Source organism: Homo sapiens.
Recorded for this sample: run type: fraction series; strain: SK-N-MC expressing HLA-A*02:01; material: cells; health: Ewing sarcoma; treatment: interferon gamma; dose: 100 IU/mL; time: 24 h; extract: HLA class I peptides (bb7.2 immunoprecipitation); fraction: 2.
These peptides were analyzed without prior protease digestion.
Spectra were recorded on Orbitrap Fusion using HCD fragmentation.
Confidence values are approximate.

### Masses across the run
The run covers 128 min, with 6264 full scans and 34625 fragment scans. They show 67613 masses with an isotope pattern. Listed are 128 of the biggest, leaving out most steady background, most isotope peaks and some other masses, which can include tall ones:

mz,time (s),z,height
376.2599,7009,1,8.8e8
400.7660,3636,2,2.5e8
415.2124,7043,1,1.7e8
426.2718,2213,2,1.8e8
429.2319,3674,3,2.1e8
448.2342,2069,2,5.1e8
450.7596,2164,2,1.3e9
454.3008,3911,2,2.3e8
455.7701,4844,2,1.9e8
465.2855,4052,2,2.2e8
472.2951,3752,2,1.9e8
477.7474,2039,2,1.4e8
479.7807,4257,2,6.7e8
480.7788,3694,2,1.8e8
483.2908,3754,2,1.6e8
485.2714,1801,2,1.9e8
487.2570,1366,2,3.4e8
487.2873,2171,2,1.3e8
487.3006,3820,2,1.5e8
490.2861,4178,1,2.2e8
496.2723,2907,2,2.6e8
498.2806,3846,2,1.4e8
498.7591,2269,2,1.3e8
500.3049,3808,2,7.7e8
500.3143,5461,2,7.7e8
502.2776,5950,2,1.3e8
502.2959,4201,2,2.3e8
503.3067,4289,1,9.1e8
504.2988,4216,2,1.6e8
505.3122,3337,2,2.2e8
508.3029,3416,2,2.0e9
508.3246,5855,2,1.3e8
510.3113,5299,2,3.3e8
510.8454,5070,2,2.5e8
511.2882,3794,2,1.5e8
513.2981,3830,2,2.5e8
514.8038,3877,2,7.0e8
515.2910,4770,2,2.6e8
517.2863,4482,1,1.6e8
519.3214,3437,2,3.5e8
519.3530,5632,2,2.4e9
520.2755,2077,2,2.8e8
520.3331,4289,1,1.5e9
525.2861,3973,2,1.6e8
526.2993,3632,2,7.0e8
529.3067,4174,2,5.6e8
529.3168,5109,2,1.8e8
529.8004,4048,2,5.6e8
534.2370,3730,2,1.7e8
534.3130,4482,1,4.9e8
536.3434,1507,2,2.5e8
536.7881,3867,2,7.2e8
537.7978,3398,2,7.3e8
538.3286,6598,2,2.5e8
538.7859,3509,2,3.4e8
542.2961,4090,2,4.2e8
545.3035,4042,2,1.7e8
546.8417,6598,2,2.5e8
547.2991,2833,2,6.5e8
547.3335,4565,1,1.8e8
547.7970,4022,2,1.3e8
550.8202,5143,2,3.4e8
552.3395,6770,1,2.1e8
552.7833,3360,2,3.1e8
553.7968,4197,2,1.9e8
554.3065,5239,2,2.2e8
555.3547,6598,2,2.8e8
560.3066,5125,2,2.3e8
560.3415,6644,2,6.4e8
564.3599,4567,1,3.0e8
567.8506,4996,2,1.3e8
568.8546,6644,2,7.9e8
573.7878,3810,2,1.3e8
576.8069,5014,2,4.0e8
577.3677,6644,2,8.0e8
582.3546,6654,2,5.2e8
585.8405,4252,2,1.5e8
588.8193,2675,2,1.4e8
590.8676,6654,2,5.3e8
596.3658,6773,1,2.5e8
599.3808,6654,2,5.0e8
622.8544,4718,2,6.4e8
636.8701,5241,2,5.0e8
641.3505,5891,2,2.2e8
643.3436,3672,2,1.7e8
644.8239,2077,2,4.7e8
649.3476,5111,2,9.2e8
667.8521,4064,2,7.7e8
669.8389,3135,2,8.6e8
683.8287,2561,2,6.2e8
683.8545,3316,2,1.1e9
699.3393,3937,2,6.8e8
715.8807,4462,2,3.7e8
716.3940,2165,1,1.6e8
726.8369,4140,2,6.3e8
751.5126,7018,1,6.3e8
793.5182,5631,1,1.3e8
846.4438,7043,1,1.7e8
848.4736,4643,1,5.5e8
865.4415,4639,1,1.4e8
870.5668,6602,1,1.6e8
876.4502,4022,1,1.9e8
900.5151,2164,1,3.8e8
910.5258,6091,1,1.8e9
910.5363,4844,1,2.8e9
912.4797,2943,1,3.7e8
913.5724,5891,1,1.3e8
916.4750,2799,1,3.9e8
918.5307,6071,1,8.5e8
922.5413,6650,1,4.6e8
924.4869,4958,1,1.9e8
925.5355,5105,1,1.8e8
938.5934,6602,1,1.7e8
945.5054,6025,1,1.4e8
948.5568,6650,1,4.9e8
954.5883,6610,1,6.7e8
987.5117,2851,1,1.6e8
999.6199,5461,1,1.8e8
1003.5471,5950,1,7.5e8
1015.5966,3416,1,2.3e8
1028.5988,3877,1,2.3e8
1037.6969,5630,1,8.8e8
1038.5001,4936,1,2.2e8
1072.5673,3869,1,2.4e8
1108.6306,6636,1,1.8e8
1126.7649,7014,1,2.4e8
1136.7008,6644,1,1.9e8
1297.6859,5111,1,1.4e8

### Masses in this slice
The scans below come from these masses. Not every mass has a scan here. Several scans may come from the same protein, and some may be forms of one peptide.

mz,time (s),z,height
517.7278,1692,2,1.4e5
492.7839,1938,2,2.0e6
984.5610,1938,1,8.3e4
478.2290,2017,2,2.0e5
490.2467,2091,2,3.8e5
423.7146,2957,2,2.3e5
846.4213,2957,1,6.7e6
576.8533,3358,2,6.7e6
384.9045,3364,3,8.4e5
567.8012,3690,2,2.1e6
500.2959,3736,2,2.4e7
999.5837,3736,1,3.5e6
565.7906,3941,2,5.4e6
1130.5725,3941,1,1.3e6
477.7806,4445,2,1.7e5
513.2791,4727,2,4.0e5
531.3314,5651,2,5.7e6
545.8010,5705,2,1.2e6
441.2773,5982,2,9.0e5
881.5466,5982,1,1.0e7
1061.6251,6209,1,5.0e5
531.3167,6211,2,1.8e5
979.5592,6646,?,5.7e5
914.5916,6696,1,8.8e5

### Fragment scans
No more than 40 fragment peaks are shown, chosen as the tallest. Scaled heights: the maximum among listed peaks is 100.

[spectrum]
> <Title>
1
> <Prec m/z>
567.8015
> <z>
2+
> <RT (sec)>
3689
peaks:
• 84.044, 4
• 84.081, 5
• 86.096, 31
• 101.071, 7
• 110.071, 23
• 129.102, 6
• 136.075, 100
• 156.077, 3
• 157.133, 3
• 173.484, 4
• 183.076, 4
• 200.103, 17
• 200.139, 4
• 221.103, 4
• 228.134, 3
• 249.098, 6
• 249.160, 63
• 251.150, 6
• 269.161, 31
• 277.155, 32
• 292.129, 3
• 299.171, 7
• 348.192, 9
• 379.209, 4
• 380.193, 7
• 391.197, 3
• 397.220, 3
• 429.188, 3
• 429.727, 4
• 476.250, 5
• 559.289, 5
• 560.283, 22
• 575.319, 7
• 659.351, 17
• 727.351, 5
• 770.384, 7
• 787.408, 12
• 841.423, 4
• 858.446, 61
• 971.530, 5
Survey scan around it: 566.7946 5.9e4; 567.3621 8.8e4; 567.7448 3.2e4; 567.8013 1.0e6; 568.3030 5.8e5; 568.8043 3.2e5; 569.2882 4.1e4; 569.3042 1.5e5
Explained peaks: 269.161 [y2]; 397.220 [y3]; 560.283 [y4]; 659.351 [y5]; 787.408 [y6]; 858.446 [y7]; 429.727 [y7^2+]; 971.530 [y8]; 277.155 [b2]; 348.192 [b3]; 476.250 [b4]; 575.319 [b5]; 251.150 [y2-H2O]; 379.209 [y3-H2O]; 380.193 [y3-NH3]; 770.384 [y6-NH3]; 841.423 [y7-NH3]; 249.160 [a2]; 559.289 [precursor-NH3^2+]; 200.103 [internal AQ]; 200.139 [internal QV-CO]; 228.134 [internal QV]; 292.129 [internal YQ]; 299.171 [internal AQV]; 391.197 [internal QVY]; 429.188 [internal YQH]; 84.044 [Q-NH3 immonium]; 86.096 [L/I immonium]; 101.071 [Q immonium]; 110.071 [H immonium]; 136.075 [Y immonium]
Peptide: YLAQVYQHL
Conf.: confident, 99%

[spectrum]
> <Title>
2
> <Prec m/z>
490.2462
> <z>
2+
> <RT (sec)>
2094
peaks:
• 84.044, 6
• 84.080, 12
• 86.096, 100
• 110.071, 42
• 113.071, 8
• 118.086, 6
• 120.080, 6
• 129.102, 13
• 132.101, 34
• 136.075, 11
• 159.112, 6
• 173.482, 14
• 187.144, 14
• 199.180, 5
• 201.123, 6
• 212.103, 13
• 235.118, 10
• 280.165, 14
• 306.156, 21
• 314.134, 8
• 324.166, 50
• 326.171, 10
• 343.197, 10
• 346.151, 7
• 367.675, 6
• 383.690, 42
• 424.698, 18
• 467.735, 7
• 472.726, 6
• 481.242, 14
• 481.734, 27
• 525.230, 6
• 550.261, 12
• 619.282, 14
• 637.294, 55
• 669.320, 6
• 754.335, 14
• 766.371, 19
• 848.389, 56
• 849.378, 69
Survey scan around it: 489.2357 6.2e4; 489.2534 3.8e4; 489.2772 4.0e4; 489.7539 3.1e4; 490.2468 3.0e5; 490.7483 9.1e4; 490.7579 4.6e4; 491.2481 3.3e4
Explained peaks: 132.101 [y1]; 343.197 [y3]; 324.166 [b3]; 550.261 [b5]; 637.294 [b6]; 367.675 [b7^2+]; 848.389 [b8]; 424.698 [b8^2+]; 326.171 [y3-NH3]; 306.156 [b3-H2O]; 619.282 [b6-H2O]; 159.112 [a2]; 481.242 [precursor-H2O^2+]; 481.734 [precursor-NH3^2+]; 212.103 [internal PN]; 235.118 [internal HP]; 314.134 [internal PES]; 525.230 [internal PESPN]; 84.044 [E-H2O immonium]; 86.096 [L/I immonium]; 110.071 [H immonium]
Peptide: SVHPESPNL
Conf.: confident, 99%

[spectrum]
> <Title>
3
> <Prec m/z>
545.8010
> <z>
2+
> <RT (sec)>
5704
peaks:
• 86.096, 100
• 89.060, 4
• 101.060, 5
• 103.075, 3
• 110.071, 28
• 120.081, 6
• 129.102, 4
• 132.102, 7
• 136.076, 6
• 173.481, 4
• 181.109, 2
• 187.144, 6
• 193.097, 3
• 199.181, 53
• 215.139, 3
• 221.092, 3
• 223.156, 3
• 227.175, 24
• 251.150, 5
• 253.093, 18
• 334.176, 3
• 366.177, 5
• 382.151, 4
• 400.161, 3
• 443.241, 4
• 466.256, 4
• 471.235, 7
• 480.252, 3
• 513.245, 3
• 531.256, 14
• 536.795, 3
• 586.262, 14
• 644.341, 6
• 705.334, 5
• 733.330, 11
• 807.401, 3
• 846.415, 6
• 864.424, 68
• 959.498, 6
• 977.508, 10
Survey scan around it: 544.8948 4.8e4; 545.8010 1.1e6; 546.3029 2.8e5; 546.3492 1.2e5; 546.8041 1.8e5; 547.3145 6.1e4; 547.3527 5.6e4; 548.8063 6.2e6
Explained peaks: 132.102 [y1]; 531.256 [y4]; 644.341 [y5]; 807.401 [y6]; 864.424 [y7]; 977.508 [y8]; 227.175 [b2]; 959.498 [b8]; 480.252 [b8^2+]; 513.245 [y4-H2O]; 846.415 [y7-H2O]; 199.181 [a2]; 536.795 [precursor-H2O^2+]; 193.097 [internal GY-CO]; 221.092 [internal GY]; 223.156 [internal LH-CO]; 251.150 [internal LH]; 253.093 [internal HD]; 334.176 [internal LGY]; 366.177 [internal LHD]; 400.161 [internal HDF]; 471.235 [internal GYLH]; 86.096 [L/I immonium]; 110.071 [H immonium]; 120.081 [F immonium]; 136.076 [Y immonium]
Peptide: LLGYLHDFL
Conf.: confident, 99%

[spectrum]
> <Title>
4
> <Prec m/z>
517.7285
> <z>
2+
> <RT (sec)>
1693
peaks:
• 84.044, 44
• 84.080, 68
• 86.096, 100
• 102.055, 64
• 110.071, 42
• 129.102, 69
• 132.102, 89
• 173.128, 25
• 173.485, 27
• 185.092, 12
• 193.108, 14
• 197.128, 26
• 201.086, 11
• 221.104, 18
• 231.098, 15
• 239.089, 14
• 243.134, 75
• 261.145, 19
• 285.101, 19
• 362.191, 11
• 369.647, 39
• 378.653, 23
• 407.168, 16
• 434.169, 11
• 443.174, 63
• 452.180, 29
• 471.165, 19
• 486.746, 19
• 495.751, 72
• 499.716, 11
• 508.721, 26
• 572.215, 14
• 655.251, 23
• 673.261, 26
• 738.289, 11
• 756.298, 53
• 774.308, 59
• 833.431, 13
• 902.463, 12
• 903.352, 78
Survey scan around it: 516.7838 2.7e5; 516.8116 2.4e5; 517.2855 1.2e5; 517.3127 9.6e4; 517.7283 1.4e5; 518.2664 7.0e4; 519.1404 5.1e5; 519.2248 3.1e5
Explained peaks: 132.102 [y1]; 261.145 [y2]; 362.191 [y3]; 285.101 [b2]; 471.165 [b4]; 572.215 [b5]; 673.261 [b6]; 774.308 [b7]; 903.352 [b8]; 452.180 [b8^2+]; 243.134 [y2-H2O]; 221.104 [b2-CH4SO]; 407.168 [b4-CH4SO]; 655.251 [b6-H2O]; 756.298 [b7-H2O]; 378.653 [b7-H2O^2+]; 443.174 [b8-H2O^2+]; 508.721 [precursor-H2O^2+]; 231.098 [internal TE]; 84.044 [E-H2O immonium]; 86.096 [L/I immonium]; 102.055 [E immonium]; 110.071 [H immonium]
Peptide: HM(ox)ADTTTEL
Conf.: confident, 99%

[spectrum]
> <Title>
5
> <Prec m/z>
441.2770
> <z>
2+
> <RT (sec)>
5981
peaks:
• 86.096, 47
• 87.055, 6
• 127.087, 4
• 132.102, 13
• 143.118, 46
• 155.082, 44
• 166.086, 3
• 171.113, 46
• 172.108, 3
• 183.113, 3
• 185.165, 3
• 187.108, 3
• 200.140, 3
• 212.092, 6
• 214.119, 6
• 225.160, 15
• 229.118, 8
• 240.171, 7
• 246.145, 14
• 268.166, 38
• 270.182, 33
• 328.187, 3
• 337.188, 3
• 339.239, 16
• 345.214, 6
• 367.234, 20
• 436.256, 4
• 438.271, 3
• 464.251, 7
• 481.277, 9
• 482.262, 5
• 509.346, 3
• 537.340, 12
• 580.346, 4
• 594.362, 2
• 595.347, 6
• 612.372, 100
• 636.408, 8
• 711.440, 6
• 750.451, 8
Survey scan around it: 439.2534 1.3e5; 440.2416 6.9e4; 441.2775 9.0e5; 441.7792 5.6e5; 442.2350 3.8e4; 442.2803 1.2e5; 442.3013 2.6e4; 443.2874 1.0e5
Explained peaks: 132.102 [y1]; 246.145 [y2]; 345.214 [y3]; 612.372 [y6]; 711.440 [y7]; 171.113 [b2]; 270.182 [b3]; 367.234 [b4]; 537.340 [b6]; 636.408 [b7]; 750.451 [b8]; 229.118 [y2-NH3]; 328.187 [y3-NH3]; 595.347 [y6-NH3]; 143.118 [a2]; 339.239 [a4]; 509.346 [a6]; 127.087 [internal PG-CO]; 155.082 [internal PG]; 214.119 [internal VN]; 268.166 [internal PGL]; 481.277 [internal PGLVN]; 86.096 [L/I immonium]; 87.055 [N immonium]
Peptide: GLVPGLVNL
Conf.: confident, 99%

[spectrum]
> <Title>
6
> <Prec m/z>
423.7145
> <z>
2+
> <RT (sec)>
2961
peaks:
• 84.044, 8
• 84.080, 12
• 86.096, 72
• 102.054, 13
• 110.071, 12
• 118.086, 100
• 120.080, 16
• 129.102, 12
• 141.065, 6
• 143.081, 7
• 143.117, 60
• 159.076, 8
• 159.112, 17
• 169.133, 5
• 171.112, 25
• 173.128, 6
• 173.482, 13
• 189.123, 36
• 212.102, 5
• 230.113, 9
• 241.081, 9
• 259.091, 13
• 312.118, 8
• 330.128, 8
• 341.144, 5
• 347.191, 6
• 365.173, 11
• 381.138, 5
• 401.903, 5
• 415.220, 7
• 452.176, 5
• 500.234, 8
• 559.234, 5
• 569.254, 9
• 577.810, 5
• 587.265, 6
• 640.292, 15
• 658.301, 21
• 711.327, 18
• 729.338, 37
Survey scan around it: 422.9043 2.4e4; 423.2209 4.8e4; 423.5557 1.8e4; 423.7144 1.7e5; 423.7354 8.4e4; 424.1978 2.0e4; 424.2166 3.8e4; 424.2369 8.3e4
Explained peaks: 118.086 [y1]; 189.123 [y2]; 347.191 [y4]; 171.112 [b2]; 500.234 [b5]; 587.265 [b6]; 658.301 [b7]; 729.338 [b8]; 569.254 [b6-H2O]; 640.292 [b7-H2O]; 711.327 [b8-H2O]; 143.117 [a2]; 141.065 [internal AS-H2O]; 143.081 [internal AA]; 159.076 [internal AS]; 212.102 [internal ASA-H2O]; 230.113 [internal ASA]; 241.081 [internal EE-H2O]; 259.091 [internal EE]; 312.118 [internal EEA-H2O]; 330.128 [internal EEA]; 84.044 [E-H2O immonium]; 86.096 [L/I immonium]; 102.054 [E immonium]
Peptide: GLEEASAAV
Conf.: confident, 99%

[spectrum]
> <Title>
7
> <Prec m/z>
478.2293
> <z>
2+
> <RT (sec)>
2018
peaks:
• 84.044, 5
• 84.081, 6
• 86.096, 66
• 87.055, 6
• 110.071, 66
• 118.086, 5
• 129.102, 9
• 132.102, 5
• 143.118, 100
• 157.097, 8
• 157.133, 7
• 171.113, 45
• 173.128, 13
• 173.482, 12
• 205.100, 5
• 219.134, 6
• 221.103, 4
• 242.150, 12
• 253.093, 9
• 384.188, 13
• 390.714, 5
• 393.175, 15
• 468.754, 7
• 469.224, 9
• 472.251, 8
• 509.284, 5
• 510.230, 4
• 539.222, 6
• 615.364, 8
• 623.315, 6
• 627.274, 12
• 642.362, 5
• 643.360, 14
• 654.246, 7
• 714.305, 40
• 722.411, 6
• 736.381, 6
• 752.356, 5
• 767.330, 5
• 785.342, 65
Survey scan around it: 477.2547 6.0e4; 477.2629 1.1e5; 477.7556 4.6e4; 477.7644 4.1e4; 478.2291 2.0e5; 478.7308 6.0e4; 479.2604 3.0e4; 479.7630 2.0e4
Explained peaks: 132.102 [y1]; 384.188 [y3]; 627.274 [y5]; 714.305 [y6]; 785.342 [y7]; 393.175 [y7^2+]; 171.113 [b2]; 242.150 [b3]; 767.330 [y7-H2O]; 143.118 [a2]; 469.224 [precursor-H2O^2+]; 253.093 [internal HD]; 84.044 [E-H2O immonium]; 86.096 [L/I immonium]; 87.055 [N immonium]; 110.071 [H immonium]
Peptide: GLASNEHDL
Conf.: confident, 99%

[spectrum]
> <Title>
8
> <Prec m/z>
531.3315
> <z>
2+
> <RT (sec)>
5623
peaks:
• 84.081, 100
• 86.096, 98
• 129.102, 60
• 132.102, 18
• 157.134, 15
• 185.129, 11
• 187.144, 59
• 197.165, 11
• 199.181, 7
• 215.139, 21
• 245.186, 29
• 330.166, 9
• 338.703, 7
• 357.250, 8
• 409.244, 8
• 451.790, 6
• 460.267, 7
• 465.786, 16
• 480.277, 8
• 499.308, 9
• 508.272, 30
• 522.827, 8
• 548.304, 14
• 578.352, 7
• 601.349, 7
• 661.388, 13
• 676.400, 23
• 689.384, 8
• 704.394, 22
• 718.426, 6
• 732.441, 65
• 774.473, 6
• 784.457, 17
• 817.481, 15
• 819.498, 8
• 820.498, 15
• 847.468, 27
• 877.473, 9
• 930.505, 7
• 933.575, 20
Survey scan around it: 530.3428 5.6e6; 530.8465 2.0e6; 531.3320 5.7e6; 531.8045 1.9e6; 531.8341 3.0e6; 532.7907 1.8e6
Explained peaks: nothing assigned
Peptide: no reliable match

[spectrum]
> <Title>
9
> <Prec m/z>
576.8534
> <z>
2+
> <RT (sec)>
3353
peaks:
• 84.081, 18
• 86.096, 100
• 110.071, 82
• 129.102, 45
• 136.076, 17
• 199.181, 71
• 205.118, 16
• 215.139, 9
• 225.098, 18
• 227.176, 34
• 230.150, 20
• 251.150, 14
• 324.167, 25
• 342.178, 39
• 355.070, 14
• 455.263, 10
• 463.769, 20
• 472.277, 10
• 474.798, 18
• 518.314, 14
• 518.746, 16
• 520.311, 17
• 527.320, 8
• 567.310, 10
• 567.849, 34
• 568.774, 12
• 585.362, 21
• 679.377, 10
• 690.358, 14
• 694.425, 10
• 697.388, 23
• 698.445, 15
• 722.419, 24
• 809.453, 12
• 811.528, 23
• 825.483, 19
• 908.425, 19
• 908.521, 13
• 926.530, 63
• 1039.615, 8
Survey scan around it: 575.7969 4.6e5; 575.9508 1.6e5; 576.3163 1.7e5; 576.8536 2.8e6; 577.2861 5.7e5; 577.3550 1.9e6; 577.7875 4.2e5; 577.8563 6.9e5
Explained peaks: 205.118 [y2]; 342.178 [y3]; 455.263 [y4]; 697.388 [y6]; 825.483 [y7]; 926.530 [y8]; 463.769 [y8^2+]; 1039.615 [y9]; 520.311 [y9^2+]; 227.176 [b2]; 585.362 [b5]; 698.445 [b6]; 811.528 [b7]; 474.798 [b8^2+]; 518.314 [b9^2+]; 324.167 [y3-H2O]; 679.377 [y6-H2O]; 908.521 [y8-H2O]; 199.181 [a2]; 567.849 [precursor-H2O^2+]; 215.139 [internal LT]; 225.098 [internal HS]; 230.150 [internal TK]; 251.150 [internal LH]; 472.277 [internal LTKE]; 84.081 [K-NH3 immonium]; 86.096 [L/I immonium]; 110.071 [H immonium]
Peptide: ILTKELLHSV
Conf.: confident, 99%

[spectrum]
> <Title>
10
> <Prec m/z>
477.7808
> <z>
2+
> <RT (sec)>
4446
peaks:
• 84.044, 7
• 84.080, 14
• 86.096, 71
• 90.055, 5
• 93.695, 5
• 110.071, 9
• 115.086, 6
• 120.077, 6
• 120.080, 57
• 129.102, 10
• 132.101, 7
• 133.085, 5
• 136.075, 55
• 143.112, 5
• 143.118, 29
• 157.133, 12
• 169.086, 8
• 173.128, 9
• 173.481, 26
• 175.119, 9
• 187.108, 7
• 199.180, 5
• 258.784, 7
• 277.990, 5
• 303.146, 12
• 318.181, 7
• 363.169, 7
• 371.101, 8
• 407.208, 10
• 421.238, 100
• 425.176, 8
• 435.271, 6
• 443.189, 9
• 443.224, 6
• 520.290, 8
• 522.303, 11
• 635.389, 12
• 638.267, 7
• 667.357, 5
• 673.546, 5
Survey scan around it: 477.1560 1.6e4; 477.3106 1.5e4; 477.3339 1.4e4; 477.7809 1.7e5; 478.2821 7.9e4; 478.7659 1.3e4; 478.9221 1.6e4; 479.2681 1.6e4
Explained peaks: nothing assigned
Peptide: none found

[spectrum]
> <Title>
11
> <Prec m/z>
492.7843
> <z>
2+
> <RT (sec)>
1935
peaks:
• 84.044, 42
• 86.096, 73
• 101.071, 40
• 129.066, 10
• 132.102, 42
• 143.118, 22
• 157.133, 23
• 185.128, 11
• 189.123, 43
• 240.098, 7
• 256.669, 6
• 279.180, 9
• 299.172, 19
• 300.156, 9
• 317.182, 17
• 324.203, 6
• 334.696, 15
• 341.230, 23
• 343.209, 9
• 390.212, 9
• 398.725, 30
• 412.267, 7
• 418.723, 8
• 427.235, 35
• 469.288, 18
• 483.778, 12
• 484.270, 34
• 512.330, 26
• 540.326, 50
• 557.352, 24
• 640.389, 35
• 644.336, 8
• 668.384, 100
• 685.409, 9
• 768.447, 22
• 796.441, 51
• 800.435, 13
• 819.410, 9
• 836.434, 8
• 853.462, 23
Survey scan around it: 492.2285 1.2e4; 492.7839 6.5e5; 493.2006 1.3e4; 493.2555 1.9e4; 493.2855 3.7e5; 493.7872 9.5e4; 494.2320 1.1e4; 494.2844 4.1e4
Explained peaks: 132.102 [y1]; 189.123 [y2]; 317.182 [y3]; 644.336 [y7]; 800.435 [y8]; 185.128 [b2]; 341.230 [b3]; 412.267 [b4]; 469.288 [b5]; 540.326 [b6]; 668.384 [b7]; 334.696 [b7^2+]; 796.441 [b8]; 398.725 [b8^2+]; 853.462 [b9]; 427.235 [b9^2+]; 299.172 [y3-H2O]; 300.156 [y3-NH3]; 324.203 [b3-NH3]; 390.212 [b8-NH3^2+]; 836.434 [b9-NH3]; 418.723 [b9-NH3^2+]; 157.133 [a2]; 512.330 [a6]; 640.389 [a7]; 768.447 [a8]; 483.778 [precursor-H2O^2+]; 484.270 [precursor-NH3^2+]; 129.066 [internal AG]; 84.044 [Q-NH3 immonium]; 86.096 [L/I immonium]; 101.071 [Q immonium]
Peptide: ALRAGAQQGL
Conf.: confident, 99%

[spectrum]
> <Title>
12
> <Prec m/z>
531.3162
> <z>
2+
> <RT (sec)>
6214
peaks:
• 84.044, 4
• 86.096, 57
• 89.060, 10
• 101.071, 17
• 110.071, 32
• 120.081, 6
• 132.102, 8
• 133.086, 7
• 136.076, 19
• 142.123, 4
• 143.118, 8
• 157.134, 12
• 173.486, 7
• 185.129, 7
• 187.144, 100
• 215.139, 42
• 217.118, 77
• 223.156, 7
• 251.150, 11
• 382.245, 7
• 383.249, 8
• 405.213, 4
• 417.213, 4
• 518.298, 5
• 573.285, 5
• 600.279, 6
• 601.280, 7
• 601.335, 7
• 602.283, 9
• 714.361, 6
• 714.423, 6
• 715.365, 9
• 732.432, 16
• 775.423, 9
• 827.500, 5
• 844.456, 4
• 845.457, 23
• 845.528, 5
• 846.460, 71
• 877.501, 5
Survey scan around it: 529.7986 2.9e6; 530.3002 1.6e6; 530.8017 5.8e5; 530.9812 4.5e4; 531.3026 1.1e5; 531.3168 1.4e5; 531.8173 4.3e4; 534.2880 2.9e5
Explained peaks: 217.118 [y2]; 877.501 [y8]; 185.129 [b2]; 405.213 [b4]; 518.298 [b5]; 732.432 [b7]; 601.335 [b6-H2O]; 714.423 [b7-H2O]; 827.500 [b8-H2O]; 157.134 [a2]; 86.096 [L/I immonium]; 136.076 [Y immonium]
Peptide: ALYGITLIPT
Conf.: probable, 95%

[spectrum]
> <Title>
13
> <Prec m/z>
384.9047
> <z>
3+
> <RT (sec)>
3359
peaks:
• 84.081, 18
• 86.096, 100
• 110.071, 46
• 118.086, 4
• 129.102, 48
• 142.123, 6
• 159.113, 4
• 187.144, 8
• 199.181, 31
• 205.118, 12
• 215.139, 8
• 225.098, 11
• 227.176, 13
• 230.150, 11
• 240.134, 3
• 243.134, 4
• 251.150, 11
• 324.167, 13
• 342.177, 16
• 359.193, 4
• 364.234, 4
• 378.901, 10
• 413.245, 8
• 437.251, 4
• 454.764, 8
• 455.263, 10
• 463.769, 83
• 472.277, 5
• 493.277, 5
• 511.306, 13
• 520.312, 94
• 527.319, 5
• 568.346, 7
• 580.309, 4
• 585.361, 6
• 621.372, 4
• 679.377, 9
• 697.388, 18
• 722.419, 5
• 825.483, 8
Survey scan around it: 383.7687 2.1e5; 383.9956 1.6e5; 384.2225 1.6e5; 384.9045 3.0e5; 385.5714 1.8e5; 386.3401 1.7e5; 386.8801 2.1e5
The same neutral mass as scan 9, in a different charge state and at about the same time. Recurring here: that scan's b5, y2, y3, y4, y6, y7, y8^2+ and y9^2+.
Explained peaks: 118.086 [y1]; 205.118 [y2]; 342.177 [y3]; 455.263 [y4]; 568.346 [y5]; 697.388 [y6]; 825.483 [y7]; 413.245 [y7^2+]; 463.769 [y8^2+]; 520.312 [y9^2+]; 227.176 [b2]; 585.361 [b5]; 324.167 [y3-H2O]; 437.251 [y4-H2O]; 679.377 [y6-H2O]; 454.764 [y8-H2O^2+]; 511.306 [y9-H2O^2+]; 199.181 [a2]; 378.901 [precursor-H2O^3+]; 187.144 [internal LT-CO]; 215.139 [internal LT]; 225.098 [internal HS]; 230.150 [internal TK]; 243.134 [internal EL]; 251.150 [internal LH]; 359.193 [internal TKE]; 364.234 [internal LLH]; 472.277 [internal LTKE]; 493.277 [internal ELLH]; 84.081 [K-NH3 immonium]; 86.096 [L/I immonium]; 110.071 [H immonium]
Peptide: ILTKELLHSV
Conf.: confident, 99%

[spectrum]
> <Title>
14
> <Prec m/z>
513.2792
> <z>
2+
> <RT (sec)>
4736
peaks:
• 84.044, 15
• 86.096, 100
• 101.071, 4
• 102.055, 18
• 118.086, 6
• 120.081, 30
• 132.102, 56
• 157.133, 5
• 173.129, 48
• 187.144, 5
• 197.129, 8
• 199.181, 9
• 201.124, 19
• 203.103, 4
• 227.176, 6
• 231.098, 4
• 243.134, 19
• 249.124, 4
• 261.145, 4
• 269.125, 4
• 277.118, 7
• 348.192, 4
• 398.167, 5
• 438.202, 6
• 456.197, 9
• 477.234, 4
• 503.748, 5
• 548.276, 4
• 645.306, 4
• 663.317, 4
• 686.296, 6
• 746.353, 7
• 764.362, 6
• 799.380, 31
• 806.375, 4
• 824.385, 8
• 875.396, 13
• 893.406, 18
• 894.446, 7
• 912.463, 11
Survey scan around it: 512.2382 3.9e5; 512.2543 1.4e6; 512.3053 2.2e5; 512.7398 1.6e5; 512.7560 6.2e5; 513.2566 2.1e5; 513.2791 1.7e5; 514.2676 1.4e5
Explained peaks: nothing assigned
Peptide: none found

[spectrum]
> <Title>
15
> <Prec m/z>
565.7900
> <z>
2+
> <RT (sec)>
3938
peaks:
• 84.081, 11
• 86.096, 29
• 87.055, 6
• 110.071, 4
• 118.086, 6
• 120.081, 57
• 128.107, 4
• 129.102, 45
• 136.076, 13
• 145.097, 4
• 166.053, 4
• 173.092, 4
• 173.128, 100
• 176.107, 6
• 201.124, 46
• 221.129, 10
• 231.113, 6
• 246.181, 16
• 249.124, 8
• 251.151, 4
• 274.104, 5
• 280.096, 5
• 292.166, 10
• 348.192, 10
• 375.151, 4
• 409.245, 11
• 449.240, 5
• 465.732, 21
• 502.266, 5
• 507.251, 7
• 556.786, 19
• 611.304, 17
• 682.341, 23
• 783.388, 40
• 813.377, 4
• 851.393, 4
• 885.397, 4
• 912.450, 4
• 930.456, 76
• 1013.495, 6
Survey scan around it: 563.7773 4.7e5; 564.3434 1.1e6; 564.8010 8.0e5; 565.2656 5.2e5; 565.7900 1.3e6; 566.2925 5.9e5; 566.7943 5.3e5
Explained peaks: 118.086 [y1]; 246.181 [y2]; 409.245 [y3]; 611.304 [y5]; 682.341 [y6]; 783.388 [y7]; 930.456 [y8]; 465.732 [y8^2+]; 201.124 [b2]; 348.192 [b3]; 449.240 [b4]; 885.397 [b8]; 1013.495 [b9]; 507.251 [b9^2+]; 912.450 [y8-H2O]; 502.266 [b5-H2O]; 173.128 [a2]; 556.786 [precursor-H2O^2+]; 145.097 [internal TA-CO]; 173.092 [internal TA]; 221.129 [internal FT-CO]; 231.113 [internal FT-H2O]; 249.124 [internal FT]; 274.104 [internal ASD]; 292.166 [internal YK]; 375.151 [internal TASD]; 84.081 [K-NH3 immonium]; 86.096 [L/I immonium]; 120.081 [F immonium]; 136.076 [Y immonium]
Peptide: SLFTASDYKV
Conf.: confident, 99%

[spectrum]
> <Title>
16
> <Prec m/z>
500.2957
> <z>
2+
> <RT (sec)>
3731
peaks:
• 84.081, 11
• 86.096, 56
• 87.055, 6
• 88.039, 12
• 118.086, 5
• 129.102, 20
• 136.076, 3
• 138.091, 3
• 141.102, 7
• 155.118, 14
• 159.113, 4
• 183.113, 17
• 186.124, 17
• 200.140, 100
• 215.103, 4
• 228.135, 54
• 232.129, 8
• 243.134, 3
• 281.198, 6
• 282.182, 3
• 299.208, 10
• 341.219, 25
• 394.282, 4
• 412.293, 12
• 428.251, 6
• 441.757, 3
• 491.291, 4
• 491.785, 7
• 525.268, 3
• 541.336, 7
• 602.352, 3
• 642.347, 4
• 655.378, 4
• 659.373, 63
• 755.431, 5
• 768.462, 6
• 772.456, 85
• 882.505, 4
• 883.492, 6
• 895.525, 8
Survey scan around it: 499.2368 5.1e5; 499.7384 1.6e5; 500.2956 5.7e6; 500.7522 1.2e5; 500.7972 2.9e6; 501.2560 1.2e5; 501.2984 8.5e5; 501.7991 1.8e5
Explained peaks: 118.086 [y1]; 232.129 [y2]; 602.352 [y5]; 659.373 [y6]; 772.456 [y7]; 228.135 [b2]; 341.219 [b3]; 768.462 [b7]; 882.505 [b8]; 441.757 [b8^2+]; 215.103 [y2-NH3]; 642.347 [y6-NH3]; 755.431 [y7-NH3]; 87.055 [a1]; 200.140 [a2]; 491.291 [precursor-H2O^2+]; 491.785 [precursor-NH3^2+]; 186.124 [internal GK]; 243.134 [internal IE]; 299.208 [internal IGK]; 412.293 [internal LIGK]; 428.251 [internal GKIE]; 84.081 [K-NH3 immonium]; 86.096 [L/I immonium]
Peptide: NLIGKIENV
Conf.: confident, 99%

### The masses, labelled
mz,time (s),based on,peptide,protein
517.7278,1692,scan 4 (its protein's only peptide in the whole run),HM(ox)ADTTTEL,SNRK (rests on one peptide)
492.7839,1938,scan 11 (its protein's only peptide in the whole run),ALRAGAQQGL,SECTM1 (rests on one peptide)
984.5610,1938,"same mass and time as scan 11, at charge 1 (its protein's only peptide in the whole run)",ALRAGAQQGL,SECTM1 (rests on one peptide)
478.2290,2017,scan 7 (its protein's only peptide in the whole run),GLASNEHDL,APPL2 (rests on one peptide)
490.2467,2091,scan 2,SVHPESPNL,MTMR6
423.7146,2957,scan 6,GLEEASAAV,RBM42
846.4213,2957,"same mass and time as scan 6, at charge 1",GLEEASAAV,RBM42
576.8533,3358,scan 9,ILTKELLHSV,MTMR6
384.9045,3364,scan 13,ILTKELLHSV,MTMR6
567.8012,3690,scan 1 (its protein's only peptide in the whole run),YLAQVYQHL,KIFBP (rests on one peptide)
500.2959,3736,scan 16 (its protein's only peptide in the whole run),NLIGKIENV,DNAAF11 (rests on one peptide)
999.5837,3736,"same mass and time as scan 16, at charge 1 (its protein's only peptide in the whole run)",NLIGKIENV,DNAAF11 (rests on one peptide)
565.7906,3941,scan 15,SLFTASDYKV,MORF4L2
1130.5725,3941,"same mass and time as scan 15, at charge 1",SLFTASDYKV,MORF4L2
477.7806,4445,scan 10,no label,-
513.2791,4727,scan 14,no label,-
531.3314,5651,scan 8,no label,-
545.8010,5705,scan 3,LLGYLHDFL,MORF4L2
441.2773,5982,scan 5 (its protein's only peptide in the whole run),GLVPGLVNL,USP30 (rests on one peptide)
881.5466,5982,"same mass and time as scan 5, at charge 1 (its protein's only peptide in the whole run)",GLVPGLVNL,USP30 (rests on one peptide)
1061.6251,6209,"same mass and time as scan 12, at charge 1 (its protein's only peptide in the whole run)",ALYGITLIPT,SCD (rests on one peptide)
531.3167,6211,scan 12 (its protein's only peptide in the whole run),ALYGITLIPT,SCD (rests on one peptide)
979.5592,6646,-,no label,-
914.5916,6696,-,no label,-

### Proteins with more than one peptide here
- Scans 2, 9 and 13: 2 peptides of Phosphatidylinositol-3,5-bisphosphate 3-phosphatase MTMR6 (MTMR6, Q9Y217). These scans cover residues 548-564 of its 621 residues.
- Scans 3 and 15: 2 peptides of Mortality factor 4-like protein 2 (MORF4L2, Q15014). These scans cover residues 252-260 and 269-278 of its 288 residues.